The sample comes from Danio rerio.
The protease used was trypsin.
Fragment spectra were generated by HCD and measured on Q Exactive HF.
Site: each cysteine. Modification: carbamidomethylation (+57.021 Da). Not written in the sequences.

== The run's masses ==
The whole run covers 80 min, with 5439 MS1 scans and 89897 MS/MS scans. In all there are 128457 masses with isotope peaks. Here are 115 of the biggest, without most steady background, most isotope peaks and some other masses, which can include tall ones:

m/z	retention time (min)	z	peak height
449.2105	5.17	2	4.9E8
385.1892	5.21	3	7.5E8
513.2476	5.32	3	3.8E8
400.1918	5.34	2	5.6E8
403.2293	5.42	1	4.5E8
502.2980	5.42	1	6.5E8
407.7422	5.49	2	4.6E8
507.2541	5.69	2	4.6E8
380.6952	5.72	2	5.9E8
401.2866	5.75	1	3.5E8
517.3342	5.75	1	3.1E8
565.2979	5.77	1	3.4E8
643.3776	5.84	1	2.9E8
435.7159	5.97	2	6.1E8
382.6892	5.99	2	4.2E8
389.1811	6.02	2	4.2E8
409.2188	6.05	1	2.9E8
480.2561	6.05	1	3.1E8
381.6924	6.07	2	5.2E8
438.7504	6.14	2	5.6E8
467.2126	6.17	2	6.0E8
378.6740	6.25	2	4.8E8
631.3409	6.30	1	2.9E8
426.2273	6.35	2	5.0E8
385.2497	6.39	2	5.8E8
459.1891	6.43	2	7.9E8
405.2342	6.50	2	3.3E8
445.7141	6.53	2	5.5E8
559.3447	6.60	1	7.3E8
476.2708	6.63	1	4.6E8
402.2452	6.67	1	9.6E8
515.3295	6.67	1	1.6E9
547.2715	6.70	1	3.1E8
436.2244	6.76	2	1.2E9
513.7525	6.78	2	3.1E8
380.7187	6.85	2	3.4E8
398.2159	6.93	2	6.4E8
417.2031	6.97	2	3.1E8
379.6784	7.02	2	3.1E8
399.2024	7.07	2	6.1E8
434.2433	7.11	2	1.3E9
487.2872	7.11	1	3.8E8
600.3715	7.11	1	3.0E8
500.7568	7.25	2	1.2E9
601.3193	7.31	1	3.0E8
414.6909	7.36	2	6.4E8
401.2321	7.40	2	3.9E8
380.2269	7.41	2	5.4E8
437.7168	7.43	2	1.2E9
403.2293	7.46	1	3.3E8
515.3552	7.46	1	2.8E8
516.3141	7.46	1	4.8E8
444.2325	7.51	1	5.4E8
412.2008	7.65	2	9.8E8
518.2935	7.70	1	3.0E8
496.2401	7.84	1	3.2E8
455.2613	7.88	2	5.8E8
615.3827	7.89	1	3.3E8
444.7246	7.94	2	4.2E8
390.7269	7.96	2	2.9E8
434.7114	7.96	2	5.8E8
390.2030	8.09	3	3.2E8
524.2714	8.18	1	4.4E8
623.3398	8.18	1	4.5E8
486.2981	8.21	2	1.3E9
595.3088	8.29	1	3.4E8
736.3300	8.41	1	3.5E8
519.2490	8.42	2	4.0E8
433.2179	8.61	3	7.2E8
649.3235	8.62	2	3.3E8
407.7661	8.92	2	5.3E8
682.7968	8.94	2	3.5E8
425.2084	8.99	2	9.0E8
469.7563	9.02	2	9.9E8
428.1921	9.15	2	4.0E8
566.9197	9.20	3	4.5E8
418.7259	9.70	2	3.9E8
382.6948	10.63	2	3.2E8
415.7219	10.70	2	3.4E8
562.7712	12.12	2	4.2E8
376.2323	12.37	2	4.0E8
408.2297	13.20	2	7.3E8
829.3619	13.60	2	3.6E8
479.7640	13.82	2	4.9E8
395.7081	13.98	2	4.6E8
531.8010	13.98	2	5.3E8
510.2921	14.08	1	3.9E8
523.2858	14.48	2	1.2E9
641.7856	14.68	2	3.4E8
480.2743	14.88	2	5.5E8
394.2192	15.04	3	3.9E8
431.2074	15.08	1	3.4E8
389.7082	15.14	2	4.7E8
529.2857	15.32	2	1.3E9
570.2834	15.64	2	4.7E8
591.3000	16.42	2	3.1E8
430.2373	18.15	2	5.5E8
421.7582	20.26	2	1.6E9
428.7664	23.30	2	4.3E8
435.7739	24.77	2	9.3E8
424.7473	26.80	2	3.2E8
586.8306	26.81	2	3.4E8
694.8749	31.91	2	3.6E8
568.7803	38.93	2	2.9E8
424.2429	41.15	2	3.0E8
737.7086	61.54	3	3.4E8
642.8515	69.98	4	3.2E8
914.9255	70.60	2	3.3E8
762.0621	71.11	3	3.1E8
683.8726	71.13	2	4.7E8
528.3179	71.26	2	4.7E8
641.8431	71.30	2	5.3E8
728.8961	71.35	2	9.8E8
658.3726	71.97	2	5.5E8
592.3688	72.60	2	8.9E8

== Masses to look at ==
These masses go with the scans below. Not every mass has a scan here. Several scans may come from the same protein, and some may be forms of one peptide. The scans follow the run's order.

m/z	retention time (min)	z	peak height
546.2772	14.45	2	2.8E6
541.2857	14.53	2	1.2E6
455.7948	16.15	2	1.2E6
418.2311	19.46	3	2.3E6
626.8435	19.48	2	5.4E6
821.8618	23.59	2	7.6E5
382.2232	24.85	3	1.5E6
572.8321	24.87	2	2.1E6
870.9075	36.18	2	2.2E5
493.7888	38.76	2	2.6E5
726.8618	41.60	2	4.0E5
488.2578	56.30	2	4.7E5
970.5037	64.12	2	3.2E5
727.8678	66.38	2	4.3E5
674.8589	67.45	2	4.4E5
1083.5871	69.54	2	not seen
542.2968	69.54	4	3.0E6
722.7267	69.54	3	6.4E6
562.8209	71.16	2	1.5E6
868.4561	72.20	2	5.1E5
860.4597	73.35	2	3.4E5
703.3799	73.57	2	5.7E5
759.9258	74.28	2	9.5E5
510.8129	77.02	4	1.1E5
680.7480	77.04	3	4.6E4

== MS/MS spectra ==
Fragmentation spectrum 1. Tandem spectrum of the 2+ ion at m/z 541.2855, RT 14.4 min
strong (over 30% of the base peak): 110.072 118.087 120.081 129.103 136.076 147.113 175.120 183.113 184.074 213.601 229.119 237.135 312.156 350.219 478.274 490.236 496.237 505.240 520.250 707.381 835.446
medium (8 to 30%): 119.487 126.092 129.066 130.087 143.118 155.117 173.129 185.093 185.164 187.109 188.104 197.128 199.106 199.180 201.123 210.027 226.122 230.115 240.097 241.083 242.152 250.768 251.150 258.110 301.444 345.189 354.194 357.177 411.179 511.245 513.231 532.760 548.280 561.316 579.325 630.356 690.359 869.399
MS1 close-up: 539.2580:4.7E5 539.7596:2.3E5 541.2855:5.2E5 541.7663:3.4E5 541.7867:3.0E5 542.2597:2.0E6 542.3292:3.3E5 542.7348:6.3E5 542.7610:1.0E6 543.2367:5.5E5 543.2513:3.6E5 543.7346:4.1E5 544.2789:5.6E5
Assigned peaks: {"y1 +V": 118.09, "b2 +VH": 237.14, "b3 +L": 350.22, "b4 +Q": 478.27, "b5 +T": 579.33, "b6 +Q": 707.38, "b6++": 354.19, "b7 +Q": 835.45, "y2-H2O": 229.12, "y3-H2O": 357.18, "b5-H2O": 561.32, "b6-NH3": 690.36, "b6-H2O++": 345.19, "Imm-H": 110.07}
Candidates, best first:
#1 VHLQTQQEV, probability 0.99
From: Mitochondrial dicarboxylate carrier (slc25a10b, Q7ZWA7)

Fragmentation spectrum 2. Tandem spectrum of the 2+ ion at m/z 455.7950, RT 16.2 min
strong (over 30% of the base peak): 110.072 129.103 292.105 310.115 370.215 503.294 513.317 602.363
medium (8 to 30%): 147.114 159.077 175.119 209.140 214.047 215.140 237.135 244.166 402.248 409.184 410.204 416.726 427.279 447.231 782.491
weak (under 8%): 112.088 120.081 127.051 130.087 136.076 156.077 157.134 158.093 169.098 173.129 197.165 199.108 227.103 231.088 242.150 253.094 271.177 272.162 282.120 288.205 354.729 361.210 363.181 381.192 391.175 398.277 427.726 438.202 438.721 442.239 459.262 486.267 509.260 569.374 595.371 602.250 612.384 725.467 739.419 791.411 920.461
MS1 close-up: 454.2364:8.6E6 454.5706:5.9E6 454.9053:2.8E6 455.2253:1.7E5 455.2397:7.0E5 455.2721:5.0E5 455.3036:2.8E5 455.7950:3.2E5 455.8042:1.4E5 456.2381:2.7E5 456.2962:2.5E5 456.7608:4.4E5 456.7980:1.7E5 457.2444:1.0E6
Assigned peaks: {"y1 +R": 175.12, "y2 +I": 288.21, "y5 +PAG": 513.32, "y6 +V": 612.38, "y7 +L": 725.47, "y8 +G": 782.49, "b4": 398.28, "y1-NH3": 158.09, "y2-NH3": 271.18, "y7-NH3++": 354.73, "b2-NH3": 169.10, "Imm-R-NH3": 112.09}
Candidates, best first:
#1 KGLVPAGIR, probability 0.90
From: Mitochondrial dicarboxylate carrier (slc25a10b, Q7ZWA7)

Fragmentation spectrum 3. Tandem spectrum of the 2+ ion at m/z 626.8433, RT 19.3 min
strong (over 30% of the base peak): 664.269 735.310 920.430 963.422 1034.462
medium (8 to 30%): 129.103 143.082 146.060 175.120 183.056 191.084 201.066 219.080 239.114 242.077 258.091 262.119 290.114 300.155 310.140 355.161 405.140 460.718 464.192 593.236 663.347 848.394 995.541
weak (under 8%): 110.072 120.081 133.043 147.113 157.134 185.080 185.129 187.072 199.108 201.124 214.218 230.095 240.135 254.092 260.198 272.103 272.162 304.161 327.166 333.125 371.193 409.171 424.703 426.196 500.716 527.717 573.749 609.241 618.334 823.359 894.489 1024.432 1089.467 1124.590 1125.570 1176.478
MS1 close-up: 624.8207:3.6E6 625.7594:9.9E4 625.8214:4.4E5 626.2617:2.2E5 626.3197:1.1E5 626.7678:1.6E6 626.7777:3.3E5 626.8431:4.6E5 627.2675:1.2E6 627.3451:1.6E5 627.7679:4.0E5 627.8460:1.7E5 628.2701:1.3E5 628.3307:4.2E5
Assigned peaks: {"y1 +K": 147.11, "y2 +L": 260.20, "y8": 894.49, "y9 +T": 995.54, "y10 +E": 1124.59, "y1-H2O": 129.10, "b2-H2O": 240.14, "precursor-NH3++": 618.33}
Candidates, best first:
#1 KETAGLYETLK, probability 0.75
From: 26S proteasome non-ATPase regulatory subunit 8 (psmd8, Q6IQH4), if the peptide is right

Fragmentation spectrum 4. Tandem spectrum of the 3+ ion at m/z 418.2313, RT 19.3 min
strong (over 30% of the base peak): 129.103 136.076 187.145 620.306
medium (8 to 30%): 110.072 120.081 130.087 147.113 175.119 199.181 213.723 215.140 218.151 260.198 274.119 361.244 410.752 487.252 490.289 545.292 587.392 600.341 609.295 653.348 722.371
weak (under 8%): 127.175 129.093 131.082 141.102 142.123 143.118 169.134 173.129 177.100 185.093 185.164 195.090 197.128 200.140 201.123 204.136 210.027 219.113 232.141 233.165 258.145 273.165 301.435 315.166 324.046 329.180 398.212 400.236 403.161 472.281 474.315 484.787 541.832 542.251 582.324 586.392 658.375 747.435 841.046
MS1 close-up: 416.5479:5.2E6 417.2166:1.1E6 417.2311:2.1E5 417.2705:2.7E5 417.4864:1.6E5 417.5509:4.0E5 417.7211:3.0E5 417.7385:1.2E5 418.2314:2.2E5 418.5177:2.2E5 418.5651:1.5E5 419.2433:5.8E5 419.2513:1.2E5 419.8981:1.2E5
Assigned peaks: {"y1 +K": 147.11, "y2 +L": 260.20, "y3 +T": 361.24, "y4 +E": 490.29, "y5 +Y": 653.35, "b2 +KE": 258.15, "b5 +TAG": 487.25, "b6 +L": 600.34, "y1-H2O": 129.10, "y1-NH3": 130.09, "y4-H2O": 472.28, "b6-H2O": 582.32, "Imm-Y": 136.08}
Candidates, best first:
#1 KETAGLYETLK, probability 0.99
From: 26S proteasome non-ATPase regulatory subunit 8 (psmd8, Q6IQH4)

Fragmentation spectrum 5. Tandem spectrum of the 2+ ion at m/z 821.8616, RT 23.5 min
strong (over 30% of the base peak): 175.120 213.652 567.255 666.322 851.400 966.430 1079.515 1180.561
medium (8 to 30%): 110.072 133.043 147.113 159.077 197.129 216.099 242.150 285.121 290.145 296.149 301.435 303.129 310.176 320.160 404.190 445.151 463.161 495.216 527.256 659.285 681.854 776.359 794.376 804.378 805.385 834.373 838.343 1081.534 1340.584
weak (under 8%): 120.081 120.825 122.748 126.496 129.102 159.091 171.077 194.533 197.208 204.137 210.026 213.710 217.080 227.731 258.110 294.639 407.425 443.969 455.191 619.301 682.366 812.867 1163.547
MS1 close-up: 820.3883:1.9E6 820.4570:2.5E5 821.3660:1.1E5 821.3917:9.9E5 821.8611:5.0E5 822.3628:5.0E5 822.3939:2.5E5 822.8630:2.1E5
Assigned peaks: {"y1 +R": 175.12, "y2 +D": 290.15, "y3 +N": 404.19, "y4 +Y": 567.26, "y5 +V": 666.32, "y6 +Q": 794.38, "y7 +G": 851.40, "y8 +D": 966.43, "y9 +L": 1079.52, "y10 +T": 1180.56, "y11 +C": 1340.58, "b2 +TG": 159.08, "b3 +G": 216.10, "b4 +S": 303.13, "b5 +C": 463.16, "y6-H2O": 776.36, "y7-NH3": 834.37, "y10-NH3": 1163.55, "b4-H2O": 285.12, "b5-H2O": 445.15, "b7-H2O": 659.29, "precursor-H2O++": 812.87, "Imm-C(cam)": 133.04}
Candidates, best first:
#1 TGGSCTLDGQVYNDR, probability 0.99
From: Chihuahua (col1a1a, Q6U1J5)

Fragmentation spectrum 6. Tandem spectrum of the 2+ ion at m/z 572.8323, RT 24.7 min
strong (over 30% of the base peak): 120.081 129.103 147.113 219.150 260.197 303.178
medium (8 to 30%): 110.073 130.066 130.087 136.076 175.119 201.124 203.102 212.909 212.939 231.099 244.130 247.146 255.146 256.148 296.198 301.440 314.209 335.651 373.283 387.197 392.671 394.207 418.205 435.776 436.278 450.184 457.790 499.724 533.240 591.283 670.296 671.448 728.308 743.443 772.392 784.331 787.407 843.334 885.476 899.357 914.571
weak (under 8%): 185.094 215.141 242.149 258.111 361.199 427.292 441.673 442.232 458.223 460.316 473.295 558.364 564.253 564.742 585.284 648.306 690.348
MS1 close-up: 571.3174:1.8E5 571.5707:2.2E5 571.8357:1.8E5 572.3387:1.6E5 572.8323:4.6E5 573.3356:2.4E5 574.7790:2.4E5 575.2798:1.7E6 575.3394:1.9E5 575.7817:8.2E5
Assigned peaks: {"y1 +K": 147.11, "y2 +I": 260.20, "y3 +L": 373.28, "y5 +NA": 558.36, "y6 +L": 671.45, "y8 +DK": 914.57, "y8++": 457.79, "b2 +TE": 231.10, "b7": 772.39, "b8 +L": 885.48, "y1-H2O": 129.10, "y1-NH3": 130.09, "y4-NH3": 427.29, "a2": 203.10}
Candidates, best first:
#1 TEDKLNALIK, probability 0.99
From: Large ribosomal subunit protein P1 (rplp1, Q6P5K5)

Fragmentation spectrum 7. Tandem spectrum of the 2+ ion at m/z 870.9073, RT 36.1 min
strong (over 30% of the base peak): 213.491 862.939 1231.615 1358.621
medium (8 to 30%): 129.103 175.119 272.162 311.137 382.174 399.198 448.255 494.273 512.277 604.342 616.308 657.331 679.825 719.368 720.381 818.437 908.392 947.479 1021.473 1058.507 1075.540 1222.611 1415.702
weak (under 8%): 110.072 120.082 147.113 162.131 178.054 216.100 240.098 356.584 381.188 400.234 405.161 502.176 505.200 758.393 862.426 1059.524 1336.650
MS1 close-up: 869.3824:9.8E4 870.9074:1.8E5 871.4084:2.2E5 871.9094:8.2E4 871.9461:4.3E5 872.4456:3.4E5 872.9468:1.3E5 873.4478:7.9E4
Assigned peaks: {"y1 +R": 175.12, "y4 +ATT": 448.26, "y6 +GV": 604.34, "y7 +D": 719.37, "y8 +V": 818.44, "y9 +E": 947.48, "y10 +Q": 1075.54, "y11 +F": 1222.61, "y12 +N": 1336.65, "b4": 405.16, "y10-NH3": 1058.51, "b5-NH3": 502.18, "int VAT": 272.16, "Imm-F": 120.08}
Candidates, best first:
#1 TSDTNFQEVDGVATTR, probability 0.99
From: Receptor-type tyrosine-protein phosphatase F (ptprf, A4IFW2)

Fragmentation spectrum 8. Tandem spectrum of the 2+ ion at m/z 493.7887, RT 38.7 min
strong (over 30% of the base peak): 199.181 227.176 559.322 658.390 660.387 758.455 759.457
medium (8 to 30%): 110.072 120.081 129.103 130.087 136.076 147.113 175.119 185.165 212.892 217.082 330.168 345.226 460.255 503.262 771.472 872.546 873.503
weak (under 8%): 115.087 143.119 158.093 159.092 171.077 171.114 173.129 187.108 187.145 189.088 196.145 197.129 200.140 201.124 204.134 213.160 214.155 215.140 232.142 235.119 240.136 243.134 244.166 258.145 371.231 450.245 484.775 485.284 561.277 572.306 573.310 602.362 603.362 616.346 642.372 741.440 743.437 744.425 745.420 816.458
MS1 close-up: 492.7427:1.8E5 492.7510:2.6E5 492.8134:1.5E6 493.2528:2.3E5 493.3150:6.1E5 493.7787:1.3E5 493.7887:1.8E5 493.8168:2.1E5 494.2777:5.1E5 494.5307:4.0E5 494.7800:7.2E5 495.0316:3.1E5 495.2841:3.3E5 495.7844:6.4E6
Assigned peaks: {"y1 +K": 147.11, "y4 +PMQ": 503.26, "y5 +L": 616.35, "y7 +SL": 816.46, "y8 +G": 873.50, "b2 +IG": 171.11, "b3 +S": 258.15, "b4 +L": 371.23, "y1-H2O": 129.10, "y1-NH3": 130.09, "b3-H2O": 240.14, "a2": 143.12, "precursor-H2O++": 484.78, "precursor-NH3++": 485.28}
Candidates, best first:
#1 IGSLLPMQK, probability 0.85
From: Leukocyte cell-derived chemotaxin-2 (lect2.2, E7F1W2)
Apparently also in the isolation window: TDIVVDIGR (2+, m/z 494.28): y1 175.12, b2 217.08, y2 232.14, b3 330.17, y3 345.23, y4 460.26, y5 559.32, y6 658.39, y7 771.47

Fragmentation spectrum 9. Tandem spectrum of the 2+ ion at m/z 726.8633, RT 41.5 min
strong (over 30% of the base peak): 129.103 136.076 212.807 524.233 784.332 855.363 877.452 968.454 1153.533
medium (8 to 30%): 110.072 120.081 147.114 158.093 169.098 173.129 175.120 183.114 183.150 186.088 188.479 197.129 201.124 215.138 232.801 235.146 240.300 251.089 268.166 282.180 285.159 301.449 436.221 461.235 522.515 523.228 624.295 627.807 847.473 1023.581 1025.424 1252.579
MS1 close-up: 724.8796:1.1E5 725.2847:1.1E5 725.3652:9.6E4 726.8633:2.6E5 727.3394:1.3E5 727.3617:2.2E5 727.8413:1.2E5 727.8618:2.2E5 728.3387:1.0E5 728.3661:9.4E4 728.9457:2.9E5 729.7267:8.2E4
Assigned peaks: {"y1 +K": 147.11, "y4 +DQA": 461.24, "y5 +Y": 624.30, "y6 +C": 784.33, "y7 +A": 855.36, "y8 +L": 968.45, "y10 +GQ": 1153.53, "b2 +VT": 201.12, "y1-H2O": 129.10, "b2-H2O": 183.11, "b3-H2O": 282.18, "a2": 173.13, "int VGQ": 285.16, "Imm-Y": 136.08}
Candidates, best first:
#1 VTVGQLACYDQAK, probability 0.99
From: Mitochondrial dicarboxylate carrier (slc25a10b, Q7ZWA7)

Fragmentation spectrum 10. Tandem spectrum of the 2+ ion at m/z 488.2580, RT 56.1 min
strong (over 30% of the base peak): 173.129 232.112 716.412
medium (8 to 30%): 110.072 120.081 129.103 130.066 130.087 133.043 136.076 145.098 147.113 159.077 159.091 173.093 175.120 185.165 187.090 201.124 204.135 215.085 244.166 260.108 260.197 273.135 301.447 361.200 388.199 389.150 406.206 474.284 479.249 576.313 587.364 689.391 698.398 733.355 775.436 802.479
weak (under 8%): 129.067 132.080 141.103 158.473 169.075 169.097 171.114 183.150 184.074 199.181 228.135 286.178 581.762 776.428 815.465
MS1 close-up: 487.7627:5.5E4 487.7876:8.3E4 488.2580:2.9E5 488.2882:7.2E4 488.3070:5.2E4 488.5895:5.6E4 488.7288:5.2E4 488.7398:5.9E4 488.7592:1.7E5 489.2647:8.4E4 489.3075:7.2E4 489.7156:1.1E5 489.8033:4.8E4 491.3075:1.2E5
Assigned peaks: {"y1 +R": 175.12, "y2 +W": 361.20, "y3 +L": 474.28, "y4 +L": 587.36, "y5 +E": 716.41, "b2 +CV": 260.11, "b3 +E": 389.15, "y5-H2O": 698.40, "a1": 133.04, "a2": 232.11, "precursor-H2O++": 479.25, "Imm-W": 159.09}
Candidates, best first:
#1 CVELLWR, probability 0.99
From: Dolichyldiphosphatase (dolpp1, Q5XJT5)

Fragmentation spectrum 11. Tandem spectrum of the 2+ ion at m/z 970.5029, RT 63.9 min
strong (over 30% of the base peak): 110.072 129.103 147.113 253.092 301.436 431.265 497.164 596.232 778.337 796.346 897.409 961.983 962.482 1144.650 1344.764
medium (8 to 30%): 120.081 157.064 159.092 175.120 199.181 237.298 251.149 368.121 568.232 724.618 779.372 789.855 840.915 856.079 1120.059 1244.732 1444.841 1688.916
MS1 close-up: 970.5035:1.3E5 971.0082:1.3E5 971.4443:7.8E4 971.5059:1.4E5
Assigned peaks: {"y1 +K": 147.11, "y10": 1144.65, "y12 +TV": 1344.76, "b2 +HD": 253.09, "b3 +D": 368.12, "b4 +E": 497.16, "b5 +V": 596.23, "b7 +TV": 796.35, "b8 +T": 897.41, "b15++": 840.92, "y1-H2O": 129.10, "b7-H2O": 778.34, "precursor-NH3++": 961.98, "Imm-H": 110.07, "precursor-NH3++ M+1": 962.48}
Candidates, best first:
#1 HDDEVTVTEDKLNALIK, probability 0.99
From: Large ribosomal subunit protein P1 (rplp1, Q6P5K5)

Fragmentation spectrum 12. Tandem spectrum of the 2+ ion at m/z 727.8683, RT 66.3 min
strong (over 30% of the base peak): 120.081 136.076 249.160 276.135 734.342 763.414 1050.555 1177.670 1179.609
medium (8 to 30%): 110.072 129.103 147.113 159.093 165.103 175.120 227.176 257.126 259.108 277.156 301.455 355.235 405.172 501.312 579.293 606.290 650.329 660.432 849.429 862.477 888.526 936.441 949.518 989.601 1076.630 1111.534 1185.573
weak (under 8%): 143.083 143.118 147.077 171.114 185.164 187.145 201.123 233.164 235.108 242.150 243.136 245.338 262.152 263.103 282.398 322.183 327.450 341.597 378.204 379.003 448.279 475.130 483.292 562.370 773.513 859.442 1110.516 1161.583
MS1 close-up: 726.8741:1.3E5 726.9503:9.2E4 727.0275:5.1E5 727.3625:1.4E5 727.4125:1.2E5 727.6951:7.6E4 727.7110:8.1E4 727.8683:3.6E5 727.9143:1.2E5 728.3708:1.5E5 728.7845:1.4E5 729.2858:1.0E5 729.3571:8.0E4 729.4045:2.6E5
Assigned peaks: {"y1 +R": 175.12, "y4 +QFE": 579.29, "y5 +A": 650.33, "y6 +L": 763.41, "y7 +V": 862.48, "y8 +S": 949.52, "y9 +T": 1050.56, "y10 +E": 1179.61, "b2 +FQ": 276.14, "b3 +E": 405.17, "y10-H2O": 1161.58, "b2-NH3": 259.11, "Imm-F": 120.08}
Candidates, best first:
#1 FQETSVLAQFER, probability 0.99
From: Lipase member H (liph, Q6DBU8)

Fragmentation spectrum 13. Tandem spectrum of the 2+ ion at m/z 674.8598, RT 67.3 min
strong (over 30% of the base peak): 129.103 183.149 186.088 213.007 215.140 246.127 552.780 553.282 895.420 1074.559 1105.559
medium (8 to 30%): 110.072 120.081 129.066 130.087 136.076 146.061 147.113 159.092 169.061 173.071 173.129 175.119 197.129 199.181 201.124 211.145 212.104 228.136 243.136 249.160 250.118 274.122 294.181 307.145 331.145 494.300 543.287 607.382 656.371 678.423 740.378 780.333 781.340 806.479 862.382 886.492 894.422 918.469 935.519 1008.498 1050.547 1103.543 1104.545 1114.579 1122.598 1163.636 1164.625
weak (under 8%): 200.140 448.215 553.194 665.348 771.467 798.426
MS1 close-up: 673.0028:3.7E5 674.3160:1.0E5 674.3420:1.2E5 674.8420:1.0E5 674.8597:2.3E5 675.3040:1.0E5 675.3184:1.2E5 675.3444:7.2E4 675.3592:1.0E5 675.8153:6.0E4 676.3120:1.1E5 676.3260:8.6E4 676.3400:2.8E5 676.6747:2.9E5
Assigned peaks: {"y1 +K": 147.11, "y2 +F": 294.18, "y4 +SL": 494.30, "y5 +I": 607.38, "y6 +A": 678.42, "y7 +Q": 806.48, "y8 +E": 935.52, "y9 +D": 1050.55, "y10 +L": 1163.64, "b2 +GQ": 186.09, "y1-H2O": 129.10, "y1-NH3": 130.09, "b2-NH3": 169.06, "Imm-F": 120.08}
Candidates, best first:
#1 GQLDEQAISLFK, probability 0.99
From: Signal transducer and activator of transcription (stat1b, B0S789)

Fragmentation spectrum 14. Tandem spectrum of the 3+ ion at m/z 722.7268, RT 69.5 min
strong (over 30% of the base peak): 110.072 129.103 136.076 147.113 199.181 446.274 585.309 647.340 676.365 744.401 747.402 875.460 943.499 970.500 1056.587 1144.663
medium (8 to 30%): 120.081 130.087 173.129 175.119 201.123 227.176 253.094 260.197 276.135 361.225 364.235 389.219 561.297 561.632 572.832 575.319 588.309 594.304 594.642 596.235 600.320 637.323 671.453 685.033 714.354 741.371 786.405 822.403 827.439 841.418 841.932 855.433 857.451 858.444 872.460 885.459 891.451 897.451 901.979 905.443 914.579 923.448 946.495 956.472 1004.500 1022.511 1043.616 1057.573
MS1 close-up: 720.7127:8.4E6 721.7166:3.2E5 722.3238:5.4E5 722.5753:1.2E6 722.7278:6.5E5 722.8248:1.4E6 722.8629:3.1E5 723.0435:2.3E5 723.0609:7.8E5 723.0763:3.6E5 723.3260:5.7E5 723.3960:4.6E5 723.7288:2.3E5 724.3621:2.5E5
Relative to scan 11, this peptide measures about 226.17 Da heavier. Recurring here: that scan's y1 and y10. Moved by the same mass: that scan's b5 to 822.40 (b7 here), b7 to 1022.51 (b9 here).
Assigned peaks: {"y1 +K": 147.11, "y2 +I": 260.20, "y6": 671.45, "y8 +DK": 914.58, "y9 +E": 1043.62, "y10 +T": 1144.66, "y10++": 572.83, "y16++": 901.98, "y17++ +H": 970.50, "y17+++": 647.34, "y18+++ +L": 685.03, "b2 +IL": 227.18, "b3 +H": 364.24, "b7": 822.40, "b8 +T": 923.45, "b9 +V": 1022.51, "b16++": 897.45, "y1-H2O": 129.10, "y1-NH3": 130.09, "b8-H2O": 905.44, "b9-H2O": 1004.50, "a2": 199.18, "Imm-H": 110.07}
Candidates, best first:
#1 ILHDDEVTVTEDKLNALIK, probability 0.99
From: Large ribosomal subunit protein P1 (rplp1, Q6P5K5)

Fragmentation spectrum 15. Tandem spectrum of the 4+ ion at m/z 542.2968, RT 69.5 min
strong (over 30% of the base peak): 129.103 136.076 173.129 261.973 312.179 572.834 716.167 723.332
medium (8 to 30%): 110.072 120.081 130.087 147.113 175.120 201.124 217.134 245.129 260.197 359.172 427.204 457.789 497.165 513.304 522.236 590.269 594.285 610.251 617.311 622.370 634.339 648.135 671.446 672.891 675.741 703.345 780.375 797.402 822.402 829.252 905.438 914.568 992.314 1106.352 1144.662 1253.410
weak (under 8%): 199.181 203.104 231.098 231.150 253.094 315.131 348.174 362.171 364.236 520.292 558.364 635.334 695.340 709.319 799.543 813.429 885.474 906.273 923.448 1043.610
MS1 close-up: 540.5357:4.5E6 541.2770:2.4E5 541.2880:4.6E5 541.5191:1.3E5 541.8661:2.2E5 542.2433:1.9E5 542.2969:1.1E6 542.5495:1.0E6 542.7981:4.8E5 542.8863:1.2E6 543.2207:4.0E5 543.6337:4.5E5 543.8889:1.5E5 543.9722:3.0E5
The same neutral mass as scan 14, at another charge and at about the same time. Recurring here: scan 14's b8, y1, y2, y6, y8, y9, y10 and y10++.
Assigned peaks: {"y1 +K": 147.11, "y2 +I": 260.20, "y5 +NAL": 558.36, "y6 +L": 671.45, "y7 +K": 799.54, "y8 +D": 914.57, "y8++": 457.79, "y9 +E": 1043.61, "y10 +T": 1144.66, "y10++": 572.83, "y11++ +V": 622.37, "y12++ +T": 672.89, "b3 +ILH": 364.24, "b5 +DD": 594.29, "b6 +E": 723.33, "b6++": 362.17, "b7 +V": 822.40, "b8 +T": 923.45, "y1-H2O": 129.10, "y1-NH3": 130.09, "y9-H2O++": 513.30, "b8-H2O": 905.44, "a2": 199.18, "a6": 695.34, "int HDDE": 497.17, "Imm-H": 110.07}
Candidates, best first:
#1 ILHDDEVTVTEDKLNALIK, probability 0.99
From: Large ribosomal subunit protein P1 (rplp1, Q6P5K5)

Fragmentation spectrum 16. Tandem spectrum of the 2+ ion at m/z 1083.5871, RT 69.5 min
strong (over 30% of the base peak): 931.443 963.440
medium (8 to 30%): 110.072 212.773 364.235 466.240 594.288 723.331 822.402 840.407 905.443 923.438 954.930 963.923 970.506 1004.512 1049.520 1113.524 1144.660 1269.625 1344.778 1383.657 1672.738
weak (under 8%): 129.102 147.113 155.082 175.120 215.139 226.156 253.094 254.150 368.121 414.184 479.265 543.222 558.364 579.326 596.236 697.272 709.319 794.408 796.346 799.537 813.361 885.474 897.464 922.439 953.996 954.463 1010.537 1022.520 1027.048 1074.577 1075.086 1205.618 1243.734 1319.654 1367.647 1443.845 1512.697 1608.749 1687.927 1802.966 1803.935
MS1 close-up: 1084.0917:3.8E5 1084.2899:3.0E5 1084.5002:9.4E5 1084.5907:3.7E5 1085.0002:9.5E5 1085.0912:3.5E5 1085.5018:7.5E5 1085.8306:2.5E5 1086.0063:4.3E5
The same neutral mass as scan 14, in a different charge state and at about the same time. The peaks in common include scan 14's b3, b7, b8, b9, b16++, y1, y10 and y17++.
Assigned peaks: {"y1 +K": 147.11, "y5": 558.36, "y7 +KL": 799.54, "y10 +TED": 1144.66, "y11 +V": 1243.73, "y12 +T": 1344.78, "y13 +V": 1443.85, "y15 +DE": 1687.93, "y16 +D": 1802.97, "y17++ +H": 970.51, "y18++ +L": 1027.05, "b3 +ILH": 364.24, "b4 +D": 479.27, "b5 +D": 594.29, "b6 +E": 723.33, "b7 +V": 822.40, "b8 +T": 923.44, "b9 +V": 1022.52, "b12 +TED": 1367.65, "b16++": 897.46, "b17++ +L": 954.00, "b18++ +I": 1010.54, "y1-H2O": 129.10, "b8-H2O": 905.44, "b9-H2O": 1004.51, "a7": 794.41, "precursor-H2O++": 1074.58, "precursor-NH3++": 1075.09, "int HDD": 368.12, "Imm-H": 110.07}
Candidates, best first:
#1 ILHDDEVTVTEDKLNALIK, probability 0.99
From: Large ribosomal subunit protein P1 (rplp1, Q6P5K5)

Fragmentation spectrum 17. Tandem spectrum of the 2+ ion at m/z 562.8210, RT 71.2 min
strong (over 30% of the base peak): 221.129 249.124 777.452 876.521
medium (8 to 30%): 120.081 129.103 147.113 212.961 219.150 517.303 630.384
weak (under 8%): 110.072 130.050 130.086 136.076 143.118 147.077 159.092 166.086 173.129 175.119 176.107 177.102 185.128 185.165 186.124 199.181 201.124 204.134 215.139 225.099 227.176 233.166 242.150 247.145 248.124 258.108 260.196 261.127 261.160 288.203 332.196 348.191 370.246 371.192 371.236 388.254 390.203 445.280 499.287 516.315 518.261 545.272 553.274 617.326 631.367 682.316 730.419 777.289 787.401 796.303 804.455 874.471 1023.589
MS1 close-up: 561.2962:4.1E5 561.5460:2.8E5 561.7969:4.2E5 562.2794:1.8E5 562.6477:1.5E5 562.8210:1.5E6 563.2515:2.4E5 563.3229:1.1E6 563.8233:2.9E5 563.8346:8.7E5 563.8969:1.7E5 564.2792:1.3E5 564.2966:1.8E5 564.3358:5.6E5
Assigned peaks: {"y1 +K": 147.11, "y2 +L": 260.20, "y3 +Q": 388.25, "y4 +E": 517.30, "y5 +L": 630.38, "y6 +F": 777.45, "y7 +V": 876.52, "y8 +F": 1023.59, "b2 +TF": 249.12, "b3 +V": 348.19, "y1-H2O": 129.10, "y1-NH3": 130.09, "y3-H2O": 370.25, "y4-H2O": 499.29, "a2": 221.13, "int FV-CO": 219.15, "int FL-CO": 233.17, "int QL": 242.15, "int FV": 247.15, "int EQ": 258.11, "int FL": 261.16, "int LEQ": 371.19, "int FLE": 390.20, "int FLEQ": 518.26, "Imm-F": 120.08}
Candidates, best first:
#1 TFVFLEQLK, probability 0.99
From: Mitochondrial dicarboxylate carrier (slc25a10b, Q7ZWA7)

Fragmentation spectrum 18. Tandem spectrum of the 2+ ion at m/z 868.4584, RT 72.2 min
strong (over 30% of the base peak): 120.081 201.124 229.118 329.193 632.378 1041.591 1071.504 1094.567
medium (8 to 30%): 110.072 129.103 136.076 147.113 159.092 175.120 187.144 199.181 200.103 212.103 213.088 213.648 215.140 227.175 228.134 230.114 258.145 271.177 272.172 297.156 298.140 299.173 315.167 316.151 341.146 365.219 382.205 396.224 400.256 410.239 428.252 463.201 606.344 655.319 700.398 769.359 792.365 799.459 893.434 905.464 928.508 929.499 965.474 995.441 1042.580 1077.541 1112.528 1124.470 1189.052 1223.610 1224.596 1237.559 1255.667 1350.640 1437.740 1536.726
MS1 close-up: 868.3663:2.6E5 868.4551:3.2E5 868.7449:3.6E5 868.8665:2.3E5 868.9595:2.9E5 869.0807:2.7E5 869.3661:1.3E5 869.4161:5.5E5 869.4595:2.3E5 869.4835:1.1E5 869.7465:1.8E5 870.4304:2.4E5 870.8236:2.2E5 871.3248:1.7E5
Assigned peaks: {"y1 +K": 147.11, "y3 +FA": 365.22, "y6 +PGL": 632.38, "y9 +PFW[Dioxidation]": 1094.57, "y10 +E": 1223.61, "y12 +TI": 1437.74, "b3 +AAG": 200.10, "b4 +V": 299.17, "y1-H2O": 129.10, "y2-NH3": 201.12, "y9-NH3": 1077.54, "b5-H2O": 382.21, "a4": 271.18, "int AGV": 228.13, "int GVT": 258.15, "int PFW[Dioxidation]": 463.20, "Imm-F": 120.08, "Imm-W": 159.09}
Candidates, best first:
#1 AAGVTIEPFW[Dioxidation]PGLFAK, probability 0.40
From: Large ribosomal subunit protein P1 (rplp1, Q6P5K5), if the peptide is right

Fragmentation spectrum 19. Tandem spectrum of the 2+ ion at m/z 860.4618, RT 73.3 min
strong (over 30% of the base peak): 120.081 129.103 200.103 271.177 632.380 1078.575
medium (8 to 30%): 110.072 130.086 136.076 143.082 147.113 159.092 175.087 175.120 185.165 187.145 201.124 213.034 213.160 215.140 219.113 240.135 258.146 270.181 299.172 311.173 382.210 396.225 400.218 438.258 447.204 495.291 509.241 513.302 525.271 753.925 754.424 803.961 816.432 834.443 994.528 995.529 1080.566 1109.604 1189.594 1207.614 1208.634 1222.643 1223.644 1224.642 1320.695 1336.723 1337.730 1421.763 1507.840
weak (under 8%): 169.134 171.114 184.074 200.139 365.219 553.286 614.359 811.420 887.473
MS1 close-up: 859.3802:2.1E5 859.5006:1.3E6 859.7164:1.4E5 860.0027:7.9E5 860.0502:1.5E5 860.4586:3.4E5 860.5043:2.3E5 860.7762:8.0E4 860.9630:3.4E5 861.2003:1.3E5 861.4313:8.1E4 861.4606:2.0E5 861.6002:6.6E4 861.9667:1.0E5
Assigned peaks: {"y1 +K": 147.11, "y3 +FA": 365.22, "y6 +PGL": 632.38, "y7 +W[Oxidation]": 834.44, "y9 +PF": 1078.58, "y10 +E": 1207.61, "y11 +I": 1320.70, "y12 +T": 1421.76, "b2 +AA": 143.08, "b3 +G": 200.10, "b4 +V": 299.17, "b5 +T": 400.22, "b6 +I": 513.30, "y1-H2O": 129.10, "y1-NH3": 130.09, "y2-H2O": 200.14, "y2-NH3": 201.12, "y10-H2O": 1189.59, "y15-NH3++": 816.43, "b5-H2O": 382.21, "b6-H2O": 495.29, "a4": 271.18, "int GL": 171.11, "int TI-CO": 187.15, "int TI": 215.14, "int FA": 219.11, "int GVT-H2O": 240.14, "int GVT": 258.15, "int PFW[Oxidation]": 447.20, "Imm-F": 120.08, "Imm-W": 159.09}
Candidates, best first:
#1 AAGVTIEPFW[Oxidation]PGLFAK, probability 0.90
From: Large ribosomal subunit protein P1 (rplp1, Q6P5K5)

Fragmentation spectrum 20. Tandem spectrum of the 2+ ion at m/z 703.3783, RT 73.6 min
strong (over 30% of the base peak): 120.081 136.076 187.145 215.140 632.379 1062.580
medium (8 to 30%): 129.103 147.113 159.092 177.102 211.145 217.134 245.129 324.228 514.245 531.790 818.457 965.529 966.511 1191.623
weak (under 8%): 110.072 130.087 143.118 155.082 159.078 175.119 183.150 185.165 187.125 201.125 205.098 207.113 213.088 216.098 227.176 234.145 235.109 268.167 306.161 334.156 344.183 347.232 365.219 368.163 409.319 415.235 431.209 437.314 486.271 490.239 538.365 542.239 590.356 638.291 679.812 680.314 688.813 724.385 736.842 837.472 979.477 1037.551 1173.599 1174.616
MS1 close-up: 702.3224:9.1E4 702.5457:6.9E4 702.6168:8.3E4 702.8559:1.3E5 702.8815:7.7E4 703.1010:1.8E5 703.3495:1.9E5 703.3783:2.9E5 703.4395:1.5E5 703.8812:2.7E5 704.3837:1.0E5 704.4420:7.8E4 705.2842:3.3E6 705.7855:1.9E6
Compared with scan 19, the neutral mass is about 314.17 Da lighter. The peaks in common include that scan's y1, y3 and y6.
Assigned peaks: {"y1 +K": 147.11, "y3 +FA": 365.22, "y6 +PGL": 632.38, "y7 +W": 818.46, "y8 +F": 965.53, "y9 +P": 1062.58, "y9++": 531.79, "y10 +E": 1191.62, "b2 +TI": 215.14, "b3 +E": 344.18, "y1-H2O": 129.10, "y1-NH3": 130.09, "y2-NH3": 201.13, "a2": 187.15, "int PG": 155.08, "int PF-CO": 217.13, "int PF": 245.13, "int PGL": 268.17, "int FW-CO": 306.16, "int FW": 334.16, "int PGLF": 415.24, "int PFW": 431.21, "int PGLFA": 486.27, "Imm-F": 120.08, "Imm-W": 159.09}
Candidates, best first:
#1 TIEPFWPGLFAK, probability 0.99
From: Large ribosomal subunit protein P1 (rplp1, Q6P5K5)

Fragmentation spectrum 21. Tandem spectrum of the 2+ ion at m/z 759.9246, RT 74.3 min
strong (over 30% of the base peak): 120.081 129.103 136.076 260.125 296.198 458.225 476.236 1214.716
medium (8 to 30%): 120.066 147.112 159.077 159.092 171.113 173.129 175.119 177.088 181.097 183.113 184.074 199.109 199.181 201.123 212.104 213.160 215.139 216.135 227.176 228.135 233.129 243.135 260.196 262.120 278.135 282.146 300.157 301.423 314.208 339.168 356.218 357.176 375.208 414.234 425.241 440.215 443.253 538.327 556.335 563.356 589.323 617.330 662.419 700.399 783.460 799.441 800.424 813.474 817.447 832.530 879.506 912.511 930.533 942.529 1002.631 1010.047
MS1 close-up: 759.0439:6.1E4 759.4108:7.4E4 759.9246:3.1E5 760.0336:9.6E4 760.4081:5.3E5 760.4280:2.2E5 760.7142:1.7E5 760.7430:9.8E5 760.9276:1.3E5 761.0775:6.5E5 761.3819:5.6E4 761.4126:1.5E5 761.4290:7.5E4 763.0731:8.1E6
Assigned peaks: {"y1 +T": 120.07, "y2 +G": 177.09, "y3 +T": 278.14, "y5 +PT": 476.24, "y6 +L": 589.32, "b2 +IS": 201.12, "b3 +L": 314.21, "b5 +LE": 556.34, "b7 +LN": 783.46, "b8 +F": 930.53, "y2-H2O": 159.08, "y3-H2O": 260.13, "y5-H2O": 458.23, "b2-H2O": 183.11, "b3-H2O": 296.20, "b5-H2O": 538.33, "b8-H2O": 912.51, "a2": 173.13, "int PT-CO": 171.11, "int PT-H2O": 181.10, "int PT": 199.11, "int LL-CO": 199.18, "int LE-CO": 215.14, "int LL": 227.18, "int LN": 228.14, "int LE": 243.14, "int NF": 262.12, "int PTT-H2O": 282.15, "int PTT": 300.16, "int ELN-H2O": 339.17, "int LLE": 356.22, "int ELN": 357.18, "int SLLE": 443.25, "Imm-F": 120.08}
Candidates, best first:
#1 ISLLELNFLPTTGT, probability 0.99
From: 26S proteasome non-ATPase regulatory subunit 8 (psmd8, Q6IQH4)

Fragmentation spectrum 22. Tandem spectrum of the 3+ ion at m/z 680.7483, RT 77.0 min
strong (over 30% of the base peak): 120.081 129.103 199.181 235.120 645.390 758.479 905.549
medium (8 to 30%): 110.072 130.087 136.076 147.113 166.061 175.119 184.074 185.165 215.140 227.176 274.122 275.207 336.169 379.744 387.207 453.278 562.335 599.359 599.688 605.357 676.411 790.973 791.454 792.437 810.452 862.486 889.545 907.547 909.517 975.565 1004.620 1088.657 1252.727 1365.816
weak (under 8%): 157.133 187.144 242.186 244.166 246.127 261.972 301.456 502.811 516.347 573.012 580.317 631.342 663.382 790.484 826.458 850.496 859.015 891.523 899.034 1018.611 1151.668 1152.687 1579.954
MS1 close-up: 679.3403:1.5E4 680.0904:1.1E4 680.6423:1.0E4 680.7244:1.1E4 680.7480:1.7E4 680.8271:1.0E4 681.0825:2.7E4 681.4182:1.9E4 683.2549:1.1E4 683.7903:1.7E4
Assigned peaks: {"y1 +K": 147.11, "y2 +K": 275.21, "y4 +QL": 516.35, "y5 +E": 645.39, "y6 +L": 758.48, "y6++": 379.74, "y7 +F": 905.55, "y7++": 453.28, "y8 +V": 1004.62, "y8++": 502.81, "y9 +F": 1151.67, "y10 +T": 1252.73, "y11 +L": 1365.82, "y13 +TI": 1579.95, "y13++": 790.48, "y14++ +H": 859.02, "y14+++": 573.01, "y15++ +P": 907.55, "y15+++": 605.36, "b2 +LI": 227.18, "b5 +PHT": 562.34, "b8 +ILT": 889.55, "y1-H2O": 129.10, "y1-NH3": 130.09, "y14-NH3++": 850.50, "y15-NH3++": 899.03, "b9-H2O": 1018.61, "a2": 199.18, "int TI-CO": 187.14, "int TI": 215.14, "int PH": 235.12, "int LK": 242.19, "int PHT": 336.17, "int PHTILT": 663.38, "Imm-H": 110.07, "Imm-F": 120.08}
Candidates, best first:
#1 LIPHTILTFVFLEQLKK, probability 0.99
From: Mitochondrial dicarboxylate carrier (slc25a10b, Q7ZWA7)

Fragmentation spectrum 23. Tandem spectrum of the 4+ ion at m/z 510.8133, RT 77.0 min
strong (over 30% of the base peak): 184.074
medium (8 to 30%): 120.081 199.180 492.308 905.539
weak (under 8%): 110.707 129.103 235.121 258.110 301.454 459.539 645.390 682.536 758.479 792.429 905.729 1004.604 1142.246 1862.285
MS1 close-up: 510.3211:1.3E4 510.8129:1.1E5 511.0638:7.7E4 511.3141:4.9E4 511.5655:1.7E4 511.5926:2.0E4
Same neutral mass as scan 22, in a different charge state and at about the same time. Recurring here: scan 22's y5, y6, y7 and y8.
Assigned peaks: {"y5": 645.39, "y6 +L": 758.48, "y7 +F": 905.54, "y8 +V": 1004.60, "y1-H2O": 129.10, "a2": 199.18, "Imm-F": 120.08}
Candidates, best first:
#1 LIPHTILTFVFLEQLKK, probability 0.90
From: Mitochondrial dicarboxylate carrier (slc25a10b, Q7ZWA7)

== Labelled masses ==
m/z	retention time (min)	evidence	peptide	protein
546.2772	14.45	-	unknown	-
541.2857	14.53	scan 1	VHLQTQQEV	slc25a10b
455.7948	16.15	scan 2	KGLVPAGIR	slc25a10b
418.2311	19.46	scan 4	KETAGLYETLK	psmd8
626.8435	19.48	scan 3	KETAGLYETLK (uncertain)	psmd8, if the peptide is right
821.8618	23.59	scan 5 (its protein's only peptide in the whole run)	TGGSCTLDGQVYNDR	col1a1a (rests on one peptide)
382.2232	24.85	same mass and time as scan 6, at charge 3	TEDKLNALIK	rplp1
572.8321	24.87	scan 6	TEDKLNALIK	rplp1
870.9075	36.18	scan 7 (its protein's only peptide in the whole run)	TSDTNFQEVDGVATTR	ptprf (rests on one peptide)
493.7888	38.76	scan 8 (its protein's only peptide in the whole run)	IGSLLPMQK	lect2.2 (rests on one peptide)
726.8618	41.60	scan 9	VTVGQLACYDQAK	slc25a10b
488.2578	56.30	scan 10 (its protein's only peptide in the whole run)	CVELLWR	dolpp1 (rests on one peptide)
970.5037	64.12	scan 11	HDDEVTVTEDKLNALIK	rplp1
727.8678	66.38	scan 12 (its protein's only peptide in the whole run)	FQETSVLAQFER	liph (rests on one peptide)
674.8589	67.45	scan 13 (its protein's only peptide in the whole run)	GQLDEQAISLFK	stat1b (rests on one peptide)
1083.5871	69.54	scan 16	ILHDDEVTVTEDKLNALIK	rplp1
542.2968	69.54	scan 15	ILHDDEVTVTEDKLNALIK	rplp1
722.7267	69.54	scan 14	ILHDDEVTVTEDKLNALIK	rplp1
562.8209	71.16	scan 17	TFVFLEQLK	slc25a10b
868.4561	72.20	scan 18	AAGVTIEPFW[Dioxidation]PGLFAK (only a guess)	rplp1, if the peptide is right
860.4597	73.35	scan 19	AAGVTIEPFW[Oxidation]PGLFAK	rplp1
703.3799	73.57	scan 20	TIEPFWPGLFAK	rplp1
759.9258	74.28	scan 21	ISLLELNFLPTTGT	psmd8
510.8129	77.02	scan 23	LIPHTILTFVFLEQLKK	slc25a10b
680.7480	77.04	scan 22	LIPHTILTFVFLEQLKK	slc25a10b

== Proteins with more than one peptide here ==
- Scans 1, 2, 9, 17, 22 and 23: 5 peptides of Mitochondrial dicarboxylate carrier (slc25a10b, Q7ZWA7). These scans cover residues 31-39, 173-185 and 253-278 of its 286 residues.
- Scans 4 and 21: 2 peptides of 26S proteasome non-ATPase regulatory subunit 8 (psmd8, Q6IQH4). These scans cover residues 6-16 and 38-51 of its 267 residues. Scan 3 may belong here too.
- Scans 6, 11, 14, 15, 16, 19 and 20: 5 peptides of Large ribosomal subunit protein P1 (rplp1, Q6P5K5). These scans cover residues 15-49 of its 113 residues. Scan 18 may belong here too.